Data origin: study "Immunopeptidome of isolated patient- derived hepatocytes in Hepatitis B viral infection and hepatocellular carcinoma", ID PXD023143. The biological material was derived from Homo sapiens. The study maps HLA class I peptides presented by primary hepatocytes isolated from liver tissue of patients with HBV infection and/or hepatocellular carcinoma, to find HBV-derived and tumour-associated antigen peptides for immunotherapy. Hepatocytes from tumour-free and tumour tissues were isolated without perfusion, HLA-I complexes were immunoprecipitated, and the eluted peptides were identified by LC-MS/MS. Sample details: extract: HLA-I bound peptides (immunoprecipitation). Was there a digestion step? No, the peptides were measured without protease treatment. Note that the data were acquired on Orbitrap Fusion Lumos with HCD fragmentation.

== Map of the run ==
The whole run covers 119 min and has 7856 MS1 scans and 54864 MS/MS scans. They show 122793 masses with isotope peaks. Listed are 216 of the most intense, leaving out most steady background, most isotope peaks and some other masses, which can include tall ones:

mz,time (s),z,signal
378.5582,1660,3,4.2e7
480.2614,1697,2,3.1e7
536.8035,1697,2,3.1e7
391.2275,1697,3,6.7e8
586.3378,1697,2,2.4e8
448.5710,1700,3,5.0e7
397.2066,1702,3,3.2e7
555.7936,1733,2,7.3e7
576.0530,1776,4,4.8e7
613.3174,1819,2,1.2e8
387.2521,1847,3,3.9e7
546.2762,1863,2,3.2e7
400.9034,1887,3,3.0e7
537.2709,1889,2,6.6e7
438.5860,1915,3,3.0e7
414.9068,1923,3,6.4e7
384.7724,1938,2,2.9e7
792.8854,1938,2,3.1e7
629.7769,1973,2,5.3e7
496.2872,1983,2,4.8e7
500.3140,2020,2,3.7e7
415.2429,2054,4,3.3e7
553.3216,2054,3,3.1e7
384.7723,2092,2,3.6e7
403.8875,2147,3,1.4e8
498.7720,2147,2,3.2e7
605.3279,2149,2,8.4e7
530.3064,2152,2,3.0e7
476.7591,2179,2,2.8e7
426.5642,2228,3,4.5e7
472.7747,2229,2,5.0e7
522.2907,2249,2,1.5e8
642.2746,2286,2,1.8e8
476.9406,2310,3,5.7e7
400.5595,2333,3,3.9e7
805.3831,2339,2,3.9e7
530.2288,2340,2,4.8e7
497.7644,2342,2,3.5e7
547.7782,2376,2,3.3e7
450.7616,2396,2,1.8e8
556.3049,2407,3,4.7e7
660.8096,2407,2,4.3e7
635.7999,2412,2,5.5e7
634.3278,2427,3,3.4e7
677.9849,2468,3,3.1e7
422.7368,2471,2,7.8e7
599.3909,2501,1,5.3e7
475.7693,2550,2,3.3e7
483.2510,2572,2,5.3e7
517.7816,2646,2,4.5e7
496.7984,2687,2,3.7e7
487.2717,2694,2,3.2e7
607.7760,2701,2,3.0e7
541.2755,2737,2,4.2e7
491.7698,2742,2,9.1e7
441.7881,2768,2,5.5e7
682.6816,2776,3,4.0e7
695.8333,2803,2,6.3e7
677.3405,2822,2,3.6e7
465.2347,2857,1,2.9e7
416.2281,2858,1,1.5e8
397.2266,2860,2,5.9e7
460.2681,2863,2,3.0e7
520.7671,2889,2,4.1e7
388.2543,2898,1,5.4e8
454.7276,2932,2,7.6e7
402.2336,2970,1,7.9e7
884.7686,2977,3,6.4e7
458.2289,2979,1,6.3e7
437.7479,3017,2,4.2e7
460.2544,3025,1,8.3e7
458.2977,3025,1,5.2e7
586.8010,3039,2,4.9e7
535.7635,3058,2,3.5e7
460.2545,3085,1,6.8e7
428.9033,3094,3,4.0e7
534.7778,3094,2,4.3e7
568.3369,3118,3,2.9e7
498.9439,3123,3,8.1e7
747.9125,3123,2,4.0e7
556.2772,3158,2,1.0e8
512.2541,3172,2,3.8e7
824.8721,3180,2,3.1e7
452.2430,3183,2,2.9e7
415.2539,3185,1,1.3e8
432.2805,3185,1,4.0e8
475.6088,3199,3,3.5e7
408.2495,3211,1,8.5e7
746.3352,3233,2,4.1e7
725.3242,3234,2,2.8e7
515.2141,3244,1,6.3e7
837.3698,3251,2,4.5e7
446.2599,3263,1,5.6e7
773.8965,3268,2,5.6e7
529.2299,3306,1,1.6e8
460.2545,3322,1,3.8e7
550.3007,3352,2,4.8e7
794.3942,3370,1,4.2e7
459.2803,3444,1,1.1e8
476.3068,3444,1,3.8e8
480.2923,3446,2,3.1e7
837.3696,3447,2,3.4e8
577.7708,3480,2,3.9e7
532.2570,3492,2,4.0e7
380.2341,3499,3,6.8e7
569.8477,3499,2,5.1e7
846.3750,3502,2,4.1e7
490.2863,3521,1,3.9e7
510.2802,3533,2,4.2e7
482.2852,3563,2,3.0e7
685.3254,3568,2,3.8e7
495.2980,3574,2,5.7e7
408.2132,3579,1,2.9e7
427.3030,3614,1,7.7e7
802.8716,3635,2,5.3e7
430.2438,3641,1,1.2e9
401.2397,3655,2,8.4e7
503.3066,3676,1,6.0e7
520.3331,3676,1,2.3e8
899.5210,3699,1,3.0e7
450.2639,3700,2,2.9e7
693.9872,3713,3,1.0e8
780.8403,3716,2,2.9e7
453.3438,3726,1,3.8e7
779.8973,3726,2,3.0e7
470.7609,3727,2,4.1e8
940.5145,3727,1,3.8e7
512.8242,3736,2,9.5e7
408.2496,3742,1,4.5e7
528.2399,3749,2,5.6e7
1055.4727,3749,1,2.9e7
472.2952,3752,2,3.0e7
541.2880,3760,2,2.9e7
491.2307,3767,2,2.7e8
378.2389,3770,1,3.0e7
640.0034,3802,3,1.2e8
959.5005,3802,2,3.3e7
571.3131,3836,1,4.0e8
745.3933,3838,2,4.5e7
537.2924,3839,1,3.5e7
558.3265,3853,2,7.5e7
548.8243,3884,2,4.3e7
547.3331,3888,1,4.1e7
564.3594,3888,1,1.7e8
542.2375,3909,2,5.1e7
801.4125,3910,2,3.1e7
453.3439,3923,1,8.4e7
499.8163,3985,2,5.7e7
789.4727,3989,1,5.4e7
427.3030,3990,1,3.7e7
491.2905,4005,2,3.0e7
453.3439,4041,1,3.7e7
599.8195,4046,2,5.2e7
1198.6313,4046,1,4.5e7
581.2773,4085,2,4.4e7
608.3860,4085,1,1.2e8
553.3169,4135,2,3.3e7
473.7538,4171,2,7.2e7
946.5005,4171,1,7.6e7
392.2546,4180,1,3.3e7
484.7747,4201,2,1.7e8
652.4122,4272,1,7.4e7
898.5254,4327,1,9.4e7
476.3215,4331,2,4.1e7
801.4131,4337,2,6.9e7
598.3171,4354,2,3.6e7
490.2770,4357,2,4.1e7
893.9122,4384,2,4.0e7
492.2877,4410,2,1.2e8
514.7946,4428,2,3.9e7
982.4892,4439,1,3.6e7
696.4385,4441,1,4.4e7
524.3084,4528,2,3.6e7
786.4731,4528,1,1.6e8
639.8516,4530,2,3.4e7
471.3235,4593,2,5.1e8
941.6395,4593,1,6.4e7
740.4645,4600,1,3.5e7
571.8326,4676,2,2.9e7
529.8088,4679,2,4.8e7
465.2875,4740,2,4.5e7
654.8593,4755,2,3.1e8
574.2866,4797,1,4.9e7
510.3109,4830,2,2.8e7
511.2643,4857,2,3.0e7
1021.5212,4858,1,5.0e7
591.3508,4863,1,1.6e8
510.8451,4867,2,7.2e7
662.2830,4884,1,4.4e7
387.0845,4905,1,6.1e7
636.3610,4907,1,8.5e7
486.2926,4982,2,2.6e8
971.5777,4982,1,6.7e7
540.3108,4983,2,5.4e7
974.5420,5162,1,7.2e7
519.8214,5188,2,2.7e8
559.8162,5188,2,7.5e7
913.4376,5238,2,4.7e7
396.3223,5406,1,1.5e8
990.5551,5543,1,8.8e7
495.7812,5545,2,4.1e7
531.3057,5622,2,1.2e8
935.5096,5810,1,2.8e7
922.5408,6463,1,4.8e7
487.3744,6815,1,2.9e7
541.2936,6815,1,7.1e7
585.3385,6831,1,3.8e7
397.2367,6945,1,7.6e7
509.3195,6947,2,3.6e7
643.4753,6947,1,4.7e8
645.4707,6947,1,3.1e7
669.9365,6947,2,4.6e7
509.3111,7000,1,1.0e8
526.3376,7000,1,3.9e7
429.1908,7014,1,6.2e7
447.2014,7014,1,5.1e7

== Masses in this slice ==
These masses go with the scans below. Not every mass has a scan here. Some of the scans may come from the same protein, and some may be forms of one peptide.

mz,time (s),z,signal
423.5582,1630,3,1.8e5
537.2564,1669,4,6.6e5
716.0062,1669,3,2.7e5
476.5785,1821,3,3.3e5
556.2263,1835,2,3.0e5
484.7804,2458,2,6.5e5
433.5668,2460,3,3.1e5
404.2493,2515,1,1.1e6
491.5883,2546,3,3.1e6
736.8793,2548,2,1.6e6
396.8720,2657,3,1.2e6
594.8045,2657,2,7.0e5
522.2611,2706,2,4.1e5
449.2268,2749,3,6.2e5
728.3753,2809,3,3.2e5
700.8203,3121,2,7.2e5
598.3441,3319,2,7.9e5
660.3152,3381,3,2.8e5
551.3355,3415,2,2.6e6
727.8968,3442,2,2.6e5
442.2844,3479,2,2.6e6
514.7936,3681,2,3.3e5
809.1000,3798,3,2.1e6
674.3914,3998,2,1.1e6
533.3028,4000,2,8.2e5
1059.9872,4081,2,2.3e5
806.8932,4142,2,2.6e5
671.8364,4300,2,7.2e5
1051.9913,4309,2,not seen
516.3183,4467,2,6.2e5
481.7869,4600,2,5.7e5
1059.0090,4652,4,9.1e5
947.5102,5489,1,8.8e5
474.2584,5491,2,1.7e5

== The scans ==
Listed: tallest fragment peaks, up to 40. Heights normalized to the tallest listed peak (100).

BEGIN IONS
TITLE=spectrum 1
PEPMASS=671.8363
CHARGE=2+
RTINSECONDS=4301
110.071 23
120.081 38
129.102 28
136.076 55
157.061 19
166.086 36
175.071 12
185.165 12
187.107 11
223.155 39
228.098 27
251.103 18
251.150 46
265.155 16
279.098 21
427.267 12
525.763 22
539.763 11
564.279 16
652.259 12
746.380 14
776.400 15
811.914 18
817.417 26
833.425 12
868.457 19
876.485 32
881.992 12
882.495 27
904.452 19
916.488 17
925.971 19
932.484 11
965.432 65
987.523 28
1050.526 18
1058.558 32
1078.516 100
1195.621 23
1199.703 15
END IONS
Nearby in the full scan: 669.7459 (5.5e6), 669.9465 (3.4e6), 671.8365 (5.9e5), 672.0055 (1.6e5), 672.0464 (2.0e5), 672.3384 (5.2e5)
Candidates:
  SSASDGFKANLVF | 90%
Protein: Sterol carrier protein 2 (SCP2, P22307)
Interpreted peaks: b(11) at 1078.52, b(10) at 965.43, immonium F at 120.08, y(1) at 166.09, b(3)-H2O at 228.10, b(2)-H2O at 157.06, a(11) at 1050.53, y(2) at 265.16, b(2) at 175.07, b(7) at 652.26, int. KANL at 427.27, b(11)^2 at 539.76
Another precursor seems to contribute: YDLADQLHAAVGASRAAVDA, charge 3, m/z 672.01; its peaks: b(2) at 279.10, y(9) at 817.42, y(10) at 916.49, y(11) at 987.52, y(12) at 1058.56, y(13) at 1195.62

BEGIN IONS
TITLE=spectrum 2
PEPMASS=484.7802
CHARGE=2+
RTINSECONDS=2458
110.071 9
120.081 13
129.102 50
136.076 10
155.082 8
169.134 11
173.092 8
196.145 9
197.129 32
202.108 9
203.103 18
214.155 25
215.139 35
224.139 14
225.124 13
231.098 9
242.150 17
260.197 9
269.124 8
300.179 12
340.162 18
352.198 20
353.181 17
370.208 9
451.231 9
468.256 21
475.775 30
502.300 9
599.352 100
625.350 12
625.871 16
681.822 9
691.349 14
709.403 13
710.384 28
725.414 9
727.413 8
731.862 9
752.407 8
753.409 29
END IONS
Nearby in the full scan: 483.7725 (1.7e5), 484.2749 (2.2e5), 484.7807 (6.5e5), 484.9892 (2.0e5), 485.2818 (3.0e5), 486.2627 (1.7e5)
Candidates:
  QLQPGNAKL | 99%
Protein: Sterol carrier protein 2 (SCP2, P22307)
Interpreted peaks: y(6) at 599.35, p-H2O^2 at 475.78, y(7)-NH3 at 710.38, a(2) at 214.16, int. PGNAK at 468.26, b(3)-H2O at 352.20, int. PGNA at 340.16, b(3)-NH3 at 353.18, b(2) at 242.15, b(7)-H2O at 691.35, b(2)-H2O at 224.14, b(2)-NH3 at 225.12, y(6)^2 at 300.18, y(2) at 260.20, b(3) at 370.21, y(5) at 502.30, int. PG at 155.08, y(7) at 727.41, int. PGN at 269.12

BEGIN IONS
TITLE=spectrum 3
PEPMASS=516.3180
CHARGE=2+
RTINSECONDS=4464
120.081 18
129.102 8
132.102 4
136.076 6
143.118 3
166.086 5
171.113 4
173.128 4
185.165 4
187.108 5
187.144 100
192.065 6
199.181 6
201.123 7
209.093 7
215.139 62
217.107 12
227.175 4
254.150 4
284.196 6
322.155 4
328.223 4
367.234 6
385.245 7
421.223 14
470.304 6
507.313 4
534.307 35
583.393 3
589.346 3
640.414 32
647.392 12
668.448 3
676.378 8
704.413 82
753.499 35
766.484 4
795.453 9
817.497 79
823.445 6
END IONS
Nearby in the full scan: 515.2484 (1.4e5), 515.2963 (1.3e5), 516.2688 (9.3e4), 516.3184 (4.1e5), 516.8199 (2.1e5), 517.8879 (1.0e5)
Candidates:
  TLLGIIVRM(ox) | 75%
  TILGLIVM(ox)R | 25%
Protein: WD repeat-containing protein 26 (WDR26, Q9H7D7), if the peptide is right
Interpreted peaks, taking the likeliest candidate: a(2) at 187.14, y(6) at 704.41, y(7) at 817.50, b(2) at 215.14, y(7)-CH4SO at 753.50, y(4) at 534.31, y(6)-CH4SO at 640.41, y(3) at 421.22, y(5) at 647.39, b(4) at 385.25, int. LL-CO at 199.18, b(4)-H2O at 367.23, int. LLG at 284.20, int. LL at 227.18, p-H2O^2 at 507.31, b(3) at 328.22, int. LG at 171.11, y(2) at 322.16, int. LG-CO at 143.12, y(5)-CH4SO at 583.39

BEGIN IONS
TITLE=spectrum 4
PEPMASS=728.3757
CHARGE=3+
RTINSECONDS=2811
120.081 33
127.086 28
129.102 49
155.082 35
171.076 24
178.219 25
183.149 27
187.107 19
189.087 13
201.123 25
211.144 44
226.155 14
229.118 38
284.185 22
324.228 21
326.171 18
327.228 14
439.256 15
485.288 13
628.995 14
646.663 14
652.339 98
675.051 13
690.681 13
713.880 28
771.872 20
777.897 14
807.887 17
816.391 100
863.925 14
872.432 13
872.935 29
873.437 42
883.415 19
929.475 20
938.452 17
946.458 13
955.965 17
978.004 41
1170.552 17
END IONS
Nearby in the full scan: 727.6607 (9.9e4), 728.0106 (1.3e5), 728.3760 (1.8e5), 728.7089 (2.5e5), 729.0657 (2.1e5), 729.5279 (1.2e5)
Candidates:
  IDPLLPKEVKNEESEKEDA | 60%
Protein: Large ribosomal subunit protein uL1m (MRPL1, Q9BYD6), if the peptide is right
Interpreted peaks: y(14)^2 at 816.39, y(17)^3 at 652.34, y(15)^2 13C at 873.44, y(17)^2 at 978.00, b(2) at 229.12, y(15)^2 at 872.94, a(2) at 201.12, int. PLL at 324.23, y(16)^2 at 929.48, b(3) at 326.17, b(4) at 439.26, y(15)-H2O^2 at 863.93, y(18)^3 at 690.68

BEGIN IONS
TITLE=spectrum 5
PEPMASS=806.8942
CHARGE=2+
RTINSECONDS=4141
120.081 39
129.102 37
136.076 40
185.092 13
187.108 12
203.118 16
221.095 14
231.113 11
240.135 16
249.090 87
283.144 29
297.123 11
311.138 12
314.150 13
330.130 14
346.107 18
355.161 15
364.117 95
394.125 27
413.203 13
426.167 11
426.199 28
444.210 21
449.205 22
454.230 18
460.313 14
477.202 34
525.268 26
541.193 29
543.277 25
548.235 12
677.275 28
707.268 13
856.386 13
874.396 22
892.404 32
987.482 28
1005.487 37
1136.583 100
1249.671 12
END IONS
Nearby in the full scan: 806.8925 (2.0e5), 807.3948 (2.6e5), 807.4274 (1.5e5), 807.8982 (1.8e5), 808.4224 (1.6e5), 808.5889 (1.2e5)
Candidates:
  M(ox)TDLPSSFEEKSII | 90%
Protein: Sterol carrier protein 2 (SCP2, P22307)
Interpreted peaks: y(10) at 1136.58, b(3) at 364.12, b(2) at 249.09, immonium F at 120.08, b(4) at 477.20, int. PSSFEE at 677.28, a(4) at 449.21, b(3)-H2O at 346.11, y(4) at 460.31, a(2) at 221.10, b(2)-CH4SO at 185.09, b(4)-CH4SO at 413.20, y(11) at 1249.67, int. PSSFE at 548.24

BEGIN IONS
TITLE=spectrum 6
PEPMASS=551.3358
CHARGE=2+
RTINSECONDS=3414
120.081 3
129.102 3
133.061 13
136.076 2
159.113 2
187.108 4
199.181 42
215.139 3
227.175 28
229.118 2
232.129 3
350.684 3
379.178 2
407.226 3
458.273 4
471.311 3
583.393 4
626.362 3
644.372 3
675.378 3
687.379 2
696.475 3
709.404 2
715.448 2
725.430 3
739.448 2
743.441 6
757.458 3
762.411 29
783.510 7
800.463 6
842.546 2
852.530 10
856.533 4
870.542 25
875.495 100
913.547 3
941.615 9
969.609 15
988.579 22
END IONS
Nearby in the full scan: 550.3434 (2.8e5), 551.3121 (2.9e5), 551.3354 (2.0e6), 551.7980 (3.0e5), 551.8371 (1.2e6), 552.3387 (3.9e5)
Candidates:
  ILISRISSVGG | 99%
Protein: Complement factor H-related protein 1 (CFHR1, Q03591) (or a close relative)
Interpreted peaks: y(9) at 875.50, a(2) at 199.18, y(8) at 762.41, b(2) at 227.18, b(8) at 870.54, y(10) at 988.58, b(9) at 969.61, y(2) at 133.06, b(8)-H2O at 852.53, a(9) at 941.62, b(7) at 783.51, int. SV at 187.11, b(5) at 583.39, b(6) at 696.48, y(3) at 232.13, y(7) at 675.38, a(8) at 842.55, int. SV-CO at 159.11

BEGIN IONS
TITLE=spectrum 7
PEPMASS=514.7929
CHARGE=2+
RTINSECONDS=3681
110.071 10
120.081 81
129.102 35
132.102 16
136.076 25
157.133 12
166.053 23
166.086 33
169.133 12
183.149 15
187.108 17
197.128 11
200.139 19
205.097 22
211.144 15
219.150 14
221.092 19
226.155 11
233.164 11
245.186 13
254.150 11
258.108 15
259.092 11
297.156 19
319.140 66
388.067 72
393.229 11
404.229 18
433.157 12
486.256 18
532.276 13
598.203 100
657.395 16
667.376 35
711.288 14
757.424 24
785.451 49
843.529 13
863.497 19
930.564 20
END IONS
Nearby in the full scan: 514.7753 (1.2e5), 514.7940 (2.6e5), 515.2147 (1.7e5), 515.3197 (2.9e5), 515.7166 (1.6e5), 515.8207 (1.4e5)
Candidates:
  KVLPNDPVF | 90%
Protein: Cyclin-H (CCNH, P51946)
Interpreted peaks: immonium F at 120.08, b(6) at 667.38, y(1) at 166.09, b(8) at 863.50, b(2)-NH3 at 211.14

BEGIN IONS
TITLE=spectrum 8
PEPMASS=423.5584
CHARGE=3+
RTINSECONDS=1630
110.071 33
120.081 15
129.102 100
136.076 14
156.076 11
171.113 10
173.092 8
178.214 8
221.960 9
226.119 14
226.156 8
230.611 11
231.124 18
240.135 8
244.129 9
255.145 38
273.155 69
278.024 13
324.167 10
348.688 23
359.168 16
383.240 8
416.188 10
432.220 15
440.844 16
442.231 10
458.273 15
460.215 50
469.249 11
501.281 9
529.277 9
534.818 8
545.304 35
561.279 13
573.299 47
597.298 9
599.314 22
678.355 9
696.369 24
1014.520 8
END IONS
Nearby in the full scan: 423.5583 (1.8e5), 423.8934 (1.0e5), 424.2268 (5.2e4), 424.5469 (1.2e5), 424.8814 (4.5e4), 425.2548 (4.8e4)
Candidates:
  SDRTIPTDKHV | 99%
Protein: Sterol carrier protein 2 (SCP2, P22307)
Interpreted peaks: b(4) at 460.22, b(5) at 573.30, y(2) at 255.15, a(5) at 545.30, immonium H at 110.07, y(6) at 696.37, y(6)^2 at 348.69, y(5) at 599.31, b(3) at 359.17, a(4) at 432.22, b(4)^2 at 230.61, int. PTDK at 442.23, y(6)-H2O at 678.36, y(3) at 383.24, b(9) at 1014.52

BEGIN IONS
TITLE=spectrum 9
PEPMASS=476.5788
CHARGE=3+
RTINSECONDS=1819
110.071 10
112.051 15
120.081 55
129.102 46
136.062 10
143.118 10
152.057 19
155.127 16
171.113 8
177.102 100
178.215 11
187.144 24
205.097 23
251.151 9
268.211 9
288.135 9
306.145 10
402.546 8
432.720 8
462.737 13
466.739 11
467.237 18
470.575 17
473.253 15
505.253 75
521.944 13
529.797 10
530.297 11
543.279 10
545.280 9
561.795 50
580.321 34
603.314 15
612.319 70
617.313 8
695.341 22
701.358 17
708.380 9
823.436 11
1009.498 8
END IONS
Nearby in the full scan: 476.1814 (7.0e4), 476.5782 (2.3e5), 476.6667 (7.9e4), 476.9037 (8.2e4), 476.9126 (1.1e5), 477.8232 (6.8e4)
Candidates:
  GFTLGEKGEKM(ox)SK | 90%
Protein: Isoleucine--tRNA ligase, mitochondrial (IARS2, Q9NSE4)
Interpreted peaks: a(2) at 177.10, y(9)^2 at 505.25, y(11)^2 at 612.32, immonium F at 120.08, y(10)^2 at 561.80, y(1)-H2O at 129.10, y(11)-CH4SO^2 at 580.32, b(2) at 205.10, y(6) at 695.34, p-H2O^3 at 470.58, y(9)-CH4SO^2 at 473.25, y(11)-H2O^2 at 603.31, y(7) at 823.44, y(10)-CH4SO^2 13C at 530.30, int. LG-CO at 143.12, b(3) at 306.15, y(10)-CH4SO^2 at 529.80, b(3)-H2O at 288.14, int. LG at 171.11, y(9) at 1009.50

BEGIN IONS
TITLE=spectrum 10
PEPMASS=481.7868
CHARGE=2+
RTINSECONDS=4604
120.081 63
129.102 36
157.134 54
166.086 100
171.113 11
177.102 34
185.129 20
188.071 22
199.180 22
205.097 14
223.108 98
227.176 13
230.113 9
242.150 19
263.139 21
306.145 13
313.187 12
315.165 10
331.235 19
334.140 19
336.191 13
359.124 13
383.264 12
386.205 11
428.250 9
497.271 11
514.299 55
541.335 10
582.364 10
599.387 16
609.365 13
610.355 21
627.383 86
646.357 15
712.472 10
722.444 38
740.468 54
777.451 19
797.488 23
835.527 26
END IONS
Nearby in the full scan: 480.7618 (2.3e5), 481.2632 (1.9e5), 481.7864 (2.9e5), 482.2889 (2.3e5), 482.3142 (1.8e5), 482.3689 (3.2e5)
Candidates:
  KASNLLLGF | 95%
Protein: Sortilin-related receptor (SORL1, Q92673)
Interpreted peaks: y(1) at 166.09, y(2) at 223.11, b(6) at 627.38, immonium F at 120.08, b(5) at 514.30, b(7) at 740.47, b(8) at 797.49, int. LL-CO at 199.18, b(6)-NH3 at 610.36, a(6) at 599.39, y(2)-H2O at 205.10, y(3) at 336.19, int. LL at 227.18, b(5)-NH3 at 497.27, int. ASNL at 386.21, int. LG at 171.11, int. SNL at 315.17, a(7) at 712.47, int. SNLL at 428.25

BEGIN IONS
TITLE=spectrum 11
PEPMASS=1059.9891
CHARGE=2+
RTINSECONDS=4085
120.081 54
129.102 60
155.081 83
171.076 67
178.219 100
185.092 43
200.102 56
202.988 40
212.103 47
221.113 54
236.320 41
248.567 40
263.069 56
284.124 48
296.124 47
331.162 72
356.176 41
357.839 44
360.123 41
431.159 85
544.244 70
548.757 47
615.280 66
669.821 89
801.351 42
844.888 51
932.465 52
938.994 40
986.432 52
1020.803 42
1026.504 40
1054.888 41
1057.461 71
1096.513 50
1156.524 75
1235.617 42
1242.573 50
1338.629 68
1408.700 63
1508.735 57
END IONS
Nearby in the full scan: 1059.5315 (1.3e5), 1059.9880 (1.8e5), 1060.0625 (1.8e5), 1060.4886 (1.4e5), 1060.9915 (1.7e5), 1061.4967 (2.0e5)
Candidates:
  M(ox)DPALAAQYEHDLEVAQTT | 90%
Protein: GTP-binding nuclear protein Ran (RAN, P62826)
Interpreted peaks: b(4) at 431.16, y(3)-H2O at 331.16, b(5) at 544.24, b(6) at 615.28, b(2) at 263.07, y(2) at 221.11, b(3)-CH4SO at 296.12, b(3) at 360.12

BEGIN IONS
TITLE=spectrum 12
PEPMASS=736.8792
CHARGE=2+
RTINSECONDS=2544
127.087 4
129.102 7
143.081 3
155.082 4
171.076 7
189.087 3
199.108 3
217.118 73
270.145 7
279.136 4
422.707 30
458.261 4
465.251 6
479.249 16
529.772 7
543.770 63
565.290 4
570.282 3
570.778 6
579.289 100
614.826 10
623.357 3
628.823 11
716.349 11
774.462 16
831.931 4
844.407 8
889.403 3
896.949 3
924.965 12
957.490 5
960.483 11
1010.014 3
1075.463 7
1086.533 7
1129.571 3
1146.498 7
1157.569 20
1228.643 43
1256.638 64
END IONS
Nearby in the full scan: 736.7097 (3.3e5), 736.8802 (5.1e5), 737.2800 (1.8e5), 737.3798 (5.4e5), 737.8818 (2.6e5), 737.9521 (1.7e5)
Candidates:
  SSFRTHQIEAVPT | 99%
Protein: Sterol carrier protein 2 (SCP2, P22307)
Interpreted peaks: b(5) at 579.29, y(2) at 217.12, b(11) at 1256.64, b(9)^2 at 543.77, a(11) at 1228.64, b(7)^2 at 422.71, b(10) at 1157.57, b(8)^2 at 479.25, b(6) at 716.35, b(11)^2 at 628.82, b(7) at 844.41, b(9) at 1086.53, b(10)-NH3^2 at 570.78, b(8) at 957.49, a(10) at 1129.57, b(10)-H2O^2 at 570.28, y(2)-H2O at 199.11

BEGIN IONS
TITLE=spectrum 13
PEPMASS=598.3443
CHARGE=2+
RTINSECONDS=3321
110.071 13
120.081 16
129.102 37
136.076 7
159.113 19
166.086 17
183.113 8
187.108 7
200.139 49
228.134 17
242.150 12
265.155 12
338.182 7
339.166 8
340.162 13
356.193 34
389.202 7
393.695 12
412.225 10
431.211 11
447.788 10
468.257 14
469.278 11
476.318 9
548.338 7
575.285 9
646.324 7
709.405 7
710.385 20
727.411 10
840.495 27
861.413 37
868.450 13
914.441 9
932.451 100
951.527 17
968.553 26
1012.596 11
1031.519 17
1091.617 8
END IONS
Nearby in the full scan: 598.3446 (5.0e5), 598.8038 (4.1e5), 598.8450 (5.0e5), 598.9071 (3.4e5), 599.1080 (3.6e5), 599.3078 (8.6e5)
Candidates:
  NLQLQPGNAKL | 90%
Protein: Sterol carrier protein 2 (SCP2, P22307)
Interpreted peaks: a(2) at 200.14, b(3) at 356.19, y(8) at 840.50, y(9) at 968.55, y(7)-NH3 at 710.39, b(2) at 228.13, y(9)-NH3 at 951.53, int. PGNAK at 468.26, int. PGNA at 340.16, b(4) at 469.28, y(7) at 727.41, b(3)-NH3 at 339.17, b(3)-H2O at 338.18

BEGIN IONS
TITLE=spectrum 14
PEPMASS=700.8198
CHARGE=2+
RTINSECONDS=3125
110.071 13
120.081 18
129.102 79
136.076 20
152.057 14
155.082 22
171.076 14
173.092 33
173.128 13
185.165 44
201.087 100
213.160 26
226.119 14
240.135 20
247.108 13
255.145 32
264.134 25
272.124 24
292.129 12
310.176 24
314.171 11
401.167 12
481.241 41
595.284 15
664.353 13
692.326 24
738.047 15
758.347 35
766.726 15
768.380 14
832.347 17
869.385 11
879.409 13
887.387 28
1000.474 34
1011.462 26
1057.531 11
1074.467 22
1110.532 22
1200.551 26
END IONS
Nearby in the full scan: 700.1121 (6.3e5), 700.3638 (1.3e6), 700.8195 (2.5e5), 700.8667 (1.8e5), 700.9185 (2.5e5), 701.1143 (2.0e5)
Candidates:
  AEAELEYNPEHV | 99%
Protein: Isoleucine--tRNA ligase, mitochondrial (IARS2, Q9NSE4)
Interpreted peaks: b(2) at 201.09, y(4) at 481.24, y(6) at 758.35, y(8) at 1000.47, a(2) at 173.09, y(2) at 255.15, y(7) at 887.39, y(10) at 1200.55, b(3) at 272.12, immonium Y at 136.08, y(5) at 595.28, immonium H at 110.07, b(4) at 401.17, y(7)-H2O at 869.39, int. AEL at 314.17

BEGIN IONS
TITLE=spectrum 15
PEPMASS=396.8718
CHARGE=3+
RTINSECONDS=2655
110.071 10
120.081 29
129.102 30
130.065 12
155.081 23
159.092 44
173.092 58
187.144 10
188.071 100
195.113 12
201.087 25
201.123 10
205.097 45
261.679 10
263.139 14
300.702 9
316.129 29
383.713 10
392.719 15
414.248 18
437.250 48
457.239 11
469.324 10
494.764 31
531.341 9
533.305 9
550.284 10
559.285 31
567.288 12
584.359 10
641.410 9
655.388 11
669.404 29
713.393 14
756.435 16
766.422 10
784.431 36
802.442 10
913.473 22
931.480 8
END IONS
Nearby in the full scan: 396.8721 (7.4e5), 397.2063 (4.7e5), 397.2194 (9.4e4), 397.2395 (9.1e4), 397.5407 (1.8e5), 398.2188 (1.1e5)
Candidates:
  AEDLRAKAEW | 99%
Protein: WD repeat-containing protein 26 (WDR26, Q9H7D7)
Interpreted peaks: a(2) at 173.09, y(7)^2 at 437.25, y(1) at 205.10, immonium W at 159.09, b(7) at 784.43, y(9)^2 at 559.29, y(8)^2 at 494.76, y(2)-H2O at 316.13, b(2) at 201.09, a(7) at 756.44, b(7)^2 at 392.72, b(5)-H2O at 567.29, int. LRAK at 469.32, b(7)-H2O at 766.42, b(7)-H2O^2 at 383.71, y(9)-H2O^2 at 550.28

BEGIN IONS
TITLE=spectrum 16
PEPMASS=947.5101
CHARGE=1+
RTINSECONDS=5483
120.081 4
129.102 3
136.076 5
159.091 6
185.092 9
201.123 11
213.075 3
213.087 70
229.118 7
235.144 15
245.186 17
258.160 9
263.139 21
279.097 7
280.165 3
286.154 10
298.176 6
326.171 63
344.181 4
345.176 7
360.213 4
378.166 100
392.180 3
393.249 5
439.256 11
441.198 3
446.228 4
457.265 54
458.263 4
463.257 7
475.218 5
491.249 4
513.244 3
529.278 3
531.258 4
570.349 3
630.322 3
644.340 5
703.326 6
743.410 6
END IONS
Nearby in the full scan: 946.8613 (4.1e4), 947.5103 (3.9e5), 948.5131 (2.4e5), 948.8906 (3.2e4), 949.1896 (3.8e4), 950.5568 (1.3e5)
Candidates:
  VYDIPDLL | 99%
Protein: Dynein axonemal assembly factor 9 (DNAAF9, Q5TEA3)
Interpreted peaks: b(3) at 378.17, int. PD at 213.09, int. DIP at 326.17, y(4) at 457.27, b(2) at 263.14, y(2) at 245.19, a(2) at 235.14, y(4)-H2O at 439.26, int. DI-CO at 201.12, int. PD-CO at 185.09, int. DI at 229.12, int. YD at 279.10, a(4) at 463.26, b(6) at 703.33, immonium Y at 136.08, y(3) at 360.21, b(4) at 491.25, y(5) at 570.35, int. DIPD at 441.20, int. YDI at 392.18

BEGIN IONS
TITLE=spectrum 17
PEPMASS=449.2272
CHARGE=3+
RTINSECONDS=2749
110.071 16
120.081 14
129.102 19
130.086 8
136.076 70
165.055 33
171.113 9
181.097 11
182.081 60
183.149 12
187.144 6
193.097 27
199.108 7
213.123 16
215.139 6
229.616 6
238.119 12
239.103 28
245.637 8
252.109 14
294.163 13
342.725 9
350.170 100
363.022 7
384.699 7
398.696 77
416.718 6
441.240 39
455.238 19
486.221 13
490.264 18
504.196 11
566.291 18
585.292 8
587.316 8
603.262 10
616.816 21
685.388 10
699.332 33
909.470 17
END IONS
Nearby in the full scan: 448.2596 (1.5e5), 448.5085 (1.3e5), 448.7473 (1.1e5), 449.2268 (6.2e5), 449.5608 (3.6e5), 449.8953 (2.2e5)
Candidates:
  HNPHVNPLPTGY | 99%
Protein: Cytochrome c oxidase subunit 6A1, mitochondrial (COX6A1, P12074)
Interpreted peaks: b(6)^2 at 350.17, b(7)^2 at 398.70, immonium Y at 136.08, y(1) at 182.08, b(6) at 699.33, y(2) at 239.10, b(8)^2 at 455.24, b(8) at 909.47, immonium H at 110.07, b(2) at 252.11, b(4) at 486.22, int. PT-H2O at 181.10, int. PT-CO at 171.11, b(5) at 585.29, int. PT at 199.11

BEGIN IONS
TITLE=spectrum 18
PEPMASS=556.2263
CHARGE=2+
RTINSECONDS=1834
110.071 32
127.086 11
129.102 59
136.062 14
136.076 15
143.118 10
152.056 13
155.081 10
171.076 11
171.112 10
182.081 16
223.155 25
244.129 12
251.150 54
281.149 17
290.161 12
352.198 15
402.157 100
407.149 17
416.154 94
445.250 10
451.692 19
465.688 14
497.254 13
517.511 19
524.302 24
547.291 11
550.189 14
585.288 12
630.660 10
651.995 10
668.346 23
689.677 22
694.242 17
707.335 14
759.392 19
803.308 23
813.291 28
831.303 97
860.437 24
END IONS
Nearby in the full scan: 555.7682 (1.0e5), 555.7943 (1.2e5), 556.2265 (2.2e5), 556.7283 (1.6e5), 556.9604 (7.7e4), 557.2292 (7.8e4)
Candidates:
  (pyro)-QEGDHGSHVY | 90%
Protein: Alpha-2-macroglobulin (A2M, P01023)
Interpreted peaks: b(8) at 831.30, b(8)^2 at 416.15, immonium H at 110.07, b(8)-H2O at 813.29, a(8) at 803.31, y(2) at 281.15, b(8)-H2O^2 at 407.15, b(7) at 694.24, y(1) at 182.08, immonium Y at 136.08, b(9)^2 at 465.69, b(5) at 550.19
Another precursor seems to contribute: HLTPEEKSAV, charge 2, m/z 555.79; its peaks: b(2) at 251.15, b(3) at 352.20, b(6) at 707.34, y(7) at 759.39, y(8) at 860.44

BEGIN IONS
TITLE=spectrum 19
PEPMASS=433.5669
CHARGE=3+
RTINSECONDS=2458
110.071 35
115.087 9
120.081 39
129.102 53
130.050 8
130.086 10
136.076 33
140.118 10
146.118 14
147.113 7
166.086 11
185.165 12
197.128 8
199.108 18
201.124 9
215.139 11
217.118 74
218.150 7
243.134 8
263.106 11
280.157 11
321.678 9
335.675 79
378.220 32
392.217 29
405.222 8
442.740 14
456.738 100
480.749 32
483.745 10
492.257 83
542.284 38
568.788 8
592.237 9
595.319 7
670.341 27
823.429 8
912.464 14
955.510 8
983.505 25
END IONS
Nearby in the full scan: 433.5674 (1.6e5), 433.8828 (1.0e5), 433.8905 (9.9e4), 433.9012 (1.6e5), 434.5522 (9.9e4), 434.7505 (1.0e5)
Compared with scan 12, this peptide measures about 174.06 Da lighter. The peaks in common include scan 12's y(2). Shifted by that mass, divided by the ion's charge: that scan's b(5) to 405.22 (b(3) here), b(6) to 542.28 (b(4) here), b(7) to 670.34 (b(5) here), b(7)^2 to 335.68 (b(5)^2 here), b(8)^2 to 392.22 (b(6)^2 here).
Candidates:
  FRTHQIEAVPT | 99%
Protein: Sterol carrier protein 2 (SCP2, P22307)
Interpreted peaks: b(7)^2 at 456.74, b(8)^2 at 492.26, b(5)^2 at 335.68, y(2) at 217.12, immonium F at 120.08, b(4) at 542.28, immonium H at 110.07, b(6)^2 at 392.22, b(5) at 670.34, b(8) at 983.51, y(2)-H2O at 199.11, b(7) at 912.46, int. IE-CO at 215.14, b(8)-NH3^2 at 483.75, a(8) at 955.51, int. IE at 243.13, b(3) at 405.22, int. VP at 197.13

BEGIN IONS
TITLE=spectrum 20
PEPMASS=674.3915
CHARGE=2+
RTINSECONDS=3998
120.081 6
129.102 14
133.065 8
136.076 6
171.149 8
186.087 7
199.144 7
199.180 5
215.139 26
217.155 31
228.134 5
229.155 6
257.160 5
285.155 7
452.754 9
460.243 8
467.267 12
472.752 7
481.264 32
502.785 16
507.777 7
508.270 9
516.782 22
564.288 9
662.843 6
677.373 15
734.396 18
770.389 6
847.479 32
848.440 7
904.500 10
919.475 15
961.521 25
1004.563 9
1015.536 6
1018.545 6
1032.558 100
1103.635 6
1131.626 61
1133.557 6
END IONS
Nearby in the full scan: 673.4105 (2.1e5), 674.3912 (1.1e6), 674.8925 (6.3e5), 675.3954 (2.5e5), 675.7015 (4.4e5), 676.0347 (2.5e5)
Candidates:
  ALQHNLGIGGAVVV | 99%
Protein: Sterol carrier protein 2 (SCP2, P22307)
Interpreted peaks: b(11) at 1032.56, b(12) at 1131.63, b(8) at 847.48, b(10)^2 at 481.26, y(2) at 217.16, b(10) at 961.52, b(11)^2 at 516.78, b(7) at 734.40, b(6) at 677.37, b(9) at 904.50, b(9)^2 at 452.75, a(11) at 1004.56, b(11)-NH3^2 at 508.27, b(5) at 564.29, int. NLG at 285.16, y(2)-H2O at 199.14, b(10)-NH3^2 at 472.75, b(11)-H2O^2 at 507.78, int. GGA at 186.09, a(12) at 1103.64, b(11)-NH3 at 1015.54, int. NL at 228.13

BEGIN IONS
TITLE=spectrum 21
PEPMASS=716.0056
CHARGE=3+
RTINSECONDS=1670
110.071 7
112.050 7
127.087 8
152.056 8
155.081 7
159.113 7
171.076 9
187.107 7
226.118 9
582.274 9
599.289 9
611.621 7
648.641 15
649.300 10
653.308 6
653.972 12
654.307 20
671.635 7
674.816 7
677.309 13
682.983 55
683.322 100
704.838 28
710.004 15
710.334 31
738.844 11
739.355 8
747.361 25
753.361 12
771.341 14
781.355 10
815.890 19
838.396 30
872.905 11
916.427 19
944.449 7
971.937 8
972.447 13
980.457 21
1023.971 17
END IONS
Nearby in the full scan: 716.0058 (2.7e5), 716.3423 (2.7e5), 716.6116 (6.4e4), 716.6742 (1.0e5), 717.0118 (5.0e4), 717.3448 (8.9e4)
Candidates:
  VSGASNHQPNSNSGRYRDTV | 90%
Protein: Isoleucine--tRNA ligase, mitochondrial (IARS2, Q9NSE4)
Interpreted peaks: y(12)^2 at 683.32, y(19)^3 at 682.98, p-NH3^3 at 710.33, y(13)^2 at 747.36, y(18)^2 at 980.46, y(18)^3 13C at 654.31, y(14)^2 at 815.89, y(16)^2 at 916.43, y(19)^2 at 1023.97, p-H2O^3 at 710.00, y(18)-NH3^2 13C at 972.45, a(8) at 753.36, y(18)^3 at 653.97, y(15)^2 at 872.91, b(15)-NH3^2 at 738.84, b(8) at 781.36, b(3)-H2O at 226.12, y(18)-NH3^2 at 971.94, b(2) at 187.11, a(2) at 159.11, y(12)-NH3^2 at 674.82, immonium H at 110.07, b(7) at 653.31

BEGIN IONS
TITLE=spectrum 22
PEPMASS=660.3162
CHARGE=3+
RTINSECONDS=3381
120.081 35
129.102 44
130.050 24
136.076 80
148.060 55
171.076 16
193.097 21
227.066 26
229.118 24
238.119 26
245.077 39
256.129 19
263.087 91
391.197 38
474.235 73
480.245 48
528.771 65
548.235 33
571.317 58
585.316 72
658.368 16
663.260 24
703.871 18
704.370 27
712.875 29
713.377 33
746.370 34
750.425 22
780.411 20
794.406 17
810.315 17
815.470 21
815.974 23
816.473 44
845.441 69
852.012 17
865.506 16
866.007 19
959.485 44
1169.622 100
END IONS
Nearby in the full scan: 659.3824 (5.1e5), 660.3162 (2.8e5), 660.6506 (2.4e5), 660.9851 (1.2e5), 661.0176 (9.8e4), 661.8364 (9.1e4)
Candidates:
  LFHNPHVNPLPTGYEDE | 99%
Protein: Cytochrome c oxidase subunit 6A1, mitochondrial (COX6A1, P12074)
Interpreted peaks: b(10) at 1169.62, y(2) at 263.09, immonium Y at 136.08, b(10)^2 at 585.32, b(7) at 845.44, b(9)^2 at 528.77, y(1) at 148.06, b(8)^2 at 480.25, b(8) at 959.49, y(2)-H2O at 245.08, immonium F at 120.08, b(6) at 746.37, b(13)^2 13C at 713.38, int. PTGYE at 548.24, b(13)^2 at 712.88, b(13)-H2O^2 13C at 704.37, int. PTG-H2O at 238.12, y(1)-H2O at 130.05, int. PTGYED at 663.26, int. PTG at 256.13, b(13)-H2O^2 at 703.87, y(7) at 810.32, b(14)^2 at 794.41, int. PHVNPL at 658.37

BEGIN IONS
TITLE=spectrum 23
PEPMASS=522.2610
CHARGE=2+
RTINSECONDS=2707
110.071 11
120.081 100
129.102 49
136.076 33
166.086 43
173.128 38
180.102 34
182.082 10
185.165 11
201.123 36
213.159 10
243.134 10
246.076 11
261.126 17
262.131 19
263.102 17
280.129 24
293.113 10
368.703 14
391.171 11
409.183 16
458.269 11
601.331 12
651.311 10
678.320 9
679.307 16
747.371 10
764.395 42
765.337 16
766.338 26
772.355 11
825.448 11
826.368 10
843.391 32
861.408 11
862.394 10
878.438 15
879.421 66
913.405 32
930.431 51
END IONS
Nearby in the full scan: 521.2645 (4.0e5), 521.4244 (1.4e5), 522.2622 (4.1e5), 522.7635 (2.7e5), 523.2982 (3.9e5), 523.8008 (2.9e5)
Candidates:
  ISAKSNYNF | 99%
Protein: GTP-binding nuclear protein Ran (RAN, P62826)
Interpreted peaks: immonium F at 120.08, y(8) at 930.43, y(1) at 166.09, b(7) at 764.40, a(2) at 173.13, b(2) at 201.12, immonium Y at 136.08, y(7) at 843.39, y(8)-NH3 at 913.41, y(2) at 280.13, y(2)-NH3 at 263.10, b(8) at 878.44, b(6) at 601.33, y(6) at 772.36, b(8)-NH3 at 861.41, y(7)-NH3 at 826.37, b(7)-NH3 at 747.37

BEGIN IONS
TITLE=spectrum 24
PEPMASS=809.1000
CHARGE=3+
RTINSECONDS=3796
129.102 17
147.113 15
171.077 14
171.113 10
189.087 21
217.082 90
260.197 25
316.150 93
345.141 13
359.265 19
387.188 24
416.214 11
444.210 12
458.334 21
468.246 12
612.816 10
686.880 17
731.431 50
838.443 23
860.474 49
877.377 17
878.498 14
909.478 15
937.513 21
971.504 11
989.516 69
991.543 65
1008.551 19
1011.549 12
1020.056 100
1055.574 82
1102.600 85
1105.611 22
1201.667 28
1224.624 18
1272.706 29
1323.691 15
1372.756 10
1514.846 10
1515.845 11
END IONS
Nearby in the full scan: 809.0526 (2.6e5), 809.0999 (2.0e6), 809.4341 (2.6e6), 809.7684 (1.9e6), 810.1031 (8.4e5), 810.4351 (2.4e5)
Candidates:
  TDVAGPELQNKAVLEEGTDVVIK | 99%
Protein: Isoleucine--tRNA ligase, mitochondrial (IARS2, Q9NSE4)
Interpreted peaks: y(19)^2 at 1020.06, b(3) at 316.15, b(2) at 217.08, y(10) at 1102.60, y(20)^2 at 1055.57, y(9) at 989.52, y(18)^2 at 991.54, y(7) at 731.43, y(8) at 860.47, y(12) at 1272.71, y(11) at 1201.67, y(2) at 260.20, b(4) at 387.19, a(2) at 189.09, y(4) at 458.33, y(3) at 359.27, b(12) at 1224.62, y(1)-H2O at 129.10, y(1) at 147.11, b(13) at 1323.69, y(16)^2 at 878.50, y(19)-NH3^2 at 1011.55, int. PELQ at 468.25, b(5) at 444.21, a(5) at 416.21, y(14) 13C at 1515.85, y(9)-H2O at 971.50, int. VA at 171.11, b(12)^2 at 612.82, y(14) at 1514.85

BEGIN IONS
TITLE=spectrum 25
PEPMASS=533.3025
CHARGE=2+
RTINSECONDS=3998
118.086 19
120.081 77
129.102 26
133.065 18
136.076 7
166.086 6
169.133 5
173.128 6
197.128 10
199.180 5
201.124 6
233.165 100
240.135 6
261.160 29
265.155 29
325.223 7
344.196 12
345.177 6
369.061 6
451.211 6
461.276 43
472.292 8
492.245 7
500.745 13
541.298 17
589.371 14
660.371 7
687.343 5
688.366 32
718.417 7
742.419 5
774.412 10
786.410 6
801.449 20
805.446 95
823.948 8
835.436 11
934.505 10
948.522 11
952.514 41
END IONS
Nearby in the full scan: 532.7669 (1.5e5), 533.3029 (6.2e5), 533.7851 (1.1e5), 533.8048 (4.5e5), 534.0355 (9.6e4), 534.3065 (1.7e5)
Candidates:
  IFSEKPVFV | 99%
Protein: Sortilin-related receptor (SORL1, Q92673)
Interpreted peaks: a(2) at 233.17, y(7) at 805.45, immonium F at 120.08, y(4) at 461.28, y(8) at 952.51, y(2) at 265.16, b(2) at 261.16, b(7) at 801.45, y(1) at 118.09, y(5) at 589.37, int. PVF at 344.20, b(8) at 948.52, y(8)-H2O at 934.51, int. PV at 197.13, int. KPVF at 472.29, y(6) at 718.42, int. KPV at 325.22, int. FSEK at 492.25, int. SEK at 345.18, int. PV-CO at 169.13

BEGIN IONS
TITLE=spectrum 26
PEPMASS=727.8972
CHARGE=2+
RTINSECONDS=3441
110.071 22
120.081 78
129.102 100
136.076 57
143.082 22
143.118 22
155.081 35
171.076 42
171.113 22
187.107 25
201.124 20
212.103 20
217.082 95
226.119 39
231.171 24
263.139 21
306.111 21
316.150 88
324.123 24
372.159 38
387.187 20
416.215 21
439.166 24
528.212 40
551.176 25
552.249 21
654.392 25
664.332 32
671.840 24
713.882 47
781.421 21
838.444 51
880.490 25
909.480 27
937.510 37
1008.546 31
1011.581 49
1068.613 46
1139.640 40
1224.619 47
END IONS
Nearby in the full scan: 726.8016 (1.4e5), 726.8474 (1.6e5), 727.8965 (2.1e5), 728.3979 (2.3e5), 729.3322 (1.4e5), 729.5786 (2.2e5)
Relative to scan 24, this peptide measures about 970.50 Da lighter. The peaks in common include scan 24's b(2), b(3), b(4) and b(12). Moved by the same mass: scan 24's y(11) to 231.17 (y(2) here).
Candidates:
  TDVAGPELQNKAVL | 90%
Protein: Isoleucine--tRNA ligase, mitochondrial (IARS2, Q9NSE4)
Interpreted peaks: b(2) at 217.08, b(3) at 316.15, y(9) at 1011.58, b(12) at 1224.62, y(10) at 1068.61, y(11) at 1139.64, int. AGP at 226.12, y(2) at 231.17, b(4) at 387.19

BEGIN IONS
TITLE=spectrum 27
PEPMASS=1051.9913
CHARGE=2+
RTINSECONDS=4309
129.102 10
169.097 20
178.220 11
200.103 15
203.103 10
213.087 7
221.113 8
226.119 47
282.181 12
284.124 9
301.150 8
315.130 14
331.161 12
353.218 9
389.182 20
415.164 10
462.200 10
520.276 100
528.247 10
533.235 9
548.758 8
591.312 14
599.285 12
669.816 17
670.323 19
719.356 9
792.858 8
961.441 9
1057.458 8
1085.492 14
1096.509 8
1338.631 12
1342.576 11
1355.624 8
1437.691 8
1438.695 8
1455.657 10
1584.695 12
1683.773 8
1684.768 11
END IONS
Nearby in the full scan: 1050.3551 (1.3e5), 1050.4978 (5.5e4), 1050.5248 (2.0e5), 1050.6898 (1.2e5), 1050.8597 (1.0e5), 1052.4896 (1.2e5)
Against scan 11, this peptide measures about 16.00 Da lighter. Recurring here: that scan's y(2). Shifted by that mass: scan 11's b(4) to 415.16, b(5) to 528.25, b(6) to 599.29.
Candidates:
  MDPALAAQYEHDLEVAQTT | 99%
Protein: GTP-binding nuclear protein Ran (RAN, P62826)
Interpreted peaks: b(7) at 670.32, b(14) at 1584.70, y(3)-H2O at 331.16, int. PAL at 282.18, b(6) at 599.29, b(12) at 1342.58, b(15) 13C at 1684.77, b(4) at 415.16, b(13) at 1455.66, b(5) at 528.25, y(2)-H2O at 203.10, int. PALA at 353.22, b(9) at 961.44, int. DPA at 284.12, b(15) at 1683.77, int. AQT at 301.15, y(2) at 221.11, b(14)^2 at 792.86

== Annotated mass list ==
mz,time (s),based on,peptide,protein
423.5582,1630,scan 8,SDRTIPTDKHV,SCP2
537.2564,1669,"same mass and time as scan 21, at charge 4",VSGASNHQPNSNSGRYRDTV,IARS2
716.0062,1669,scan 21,VSGASNHQPNSNSGRYRDTV,IARS2
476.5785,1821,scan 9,GFTLGEKGEKM(ox)SK,IARS2
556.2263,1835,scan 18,(pyro)-QEGDHGSHVY,A2M
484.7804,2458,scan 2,QLQPGNAKL,SCP2
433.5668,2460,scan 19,FRTHQIEAVPT,SCP2
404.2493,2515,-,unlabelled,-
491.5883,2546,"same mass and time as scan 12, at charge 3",SSFRTHQIEAVPT,SCP2
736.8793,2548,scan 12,SSFRTHQIEAVPT,SCP2
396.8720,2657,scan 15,AEDLRAKAEW,WDR26
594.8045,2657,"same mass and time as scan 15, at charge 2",AEDLRAKAEW,WDR26
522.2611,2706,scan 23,ISAKSNYNF,RAN
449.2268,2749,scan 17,HNPHVNPLPTGY,COX6A1
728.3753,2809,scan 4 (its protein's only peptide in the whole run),IDPLLPKEVKNEESEKEDA (uncertain),"MRPL1, if the peptide is right (rests on one peptide)"
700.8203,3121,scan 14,AEAELEYNPEHV,IARS2
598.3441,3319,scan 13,NLQLQPGNAKL,SCP2
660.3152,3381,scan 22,LFHNPHVNPLPTGYEDE,COX6A1
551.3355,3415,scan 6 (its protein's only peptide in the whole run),ILISRISSVGG,CFHR1 (or a close relative) (rests on one peptide)
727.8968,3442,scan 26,TDVAGPELQNKAVL,IARS2
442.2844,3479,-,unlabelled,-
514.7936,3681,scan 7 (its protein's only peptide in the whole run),KVLPNDPVF,CCNH (rests on one peptide)
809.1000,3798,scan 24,TDVAGPELQNKAVLEEGTDVVIK,IARS2
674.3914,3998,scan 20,ALQHNLGIGGAVVV,SCP2
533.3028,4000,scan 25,IFSEKPVFV,SORL1
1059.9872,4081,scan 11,M(ox)DPALAAQYEHDLEVAQTT,RAN
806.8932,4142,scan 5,M(ox)TDLPSSFEEKSII,SCP2
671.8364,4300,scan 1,SSASDGFKANLVF,SCP2
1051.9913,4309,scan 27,MDPALAAQYEHDLEVAQTT,RAN
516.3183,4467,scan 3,TLLGIIVRM(ox) (uncertain),"WDR26, if the peptide is right"
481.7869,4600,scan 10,KASNLLLGF,SORL1
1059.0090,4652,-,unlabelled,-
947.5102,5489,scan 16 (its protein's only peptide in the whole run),VYDIPDLL,DNAAF9 (rests on one peptide)
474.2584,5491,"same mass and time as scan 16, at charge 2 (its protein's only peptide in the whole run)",VYDIPDLL,DNAAF9 (rests on one peptide)

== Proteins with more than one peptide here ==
- Scans 1, 2, 5, 8, 12, 13, 19 and 20: 8 peptides of Sterol carrier protein 2 (SCP2, P22307). These scans cover residues 134-144, 260-273, 387-400, 412-437 and 537-547 of its 547 residues.
- Scans 9, 14, 21, 24 and 26: 5 peptides of Isoleucine--tRNA ligase, mitochondrial (IARS2, Q9NSE4). These scans cover residues 45-64, 254-265, 423-445 and 655-667 of its 1012 residues.
- Scans 10 and 25: 2 peptides of Sortilin-related receptor (SORL1, Q92673). These scans cover residues 214-222 and 575-583 of its 2214 residues.
- Scans 11, 23 and 27: 2 peptides of GTP-binding nuclear protein Ran (RAN, P62826). These scans cover residues 149-157 and 189-207 of its 216 residues.
- Scans 17 and 22: 2 peptides of Cytochrome c oxidase subunit 6A1, mitochondrial (COX6A1, P12074). These scans cover residues 93-109 of its 109 residues.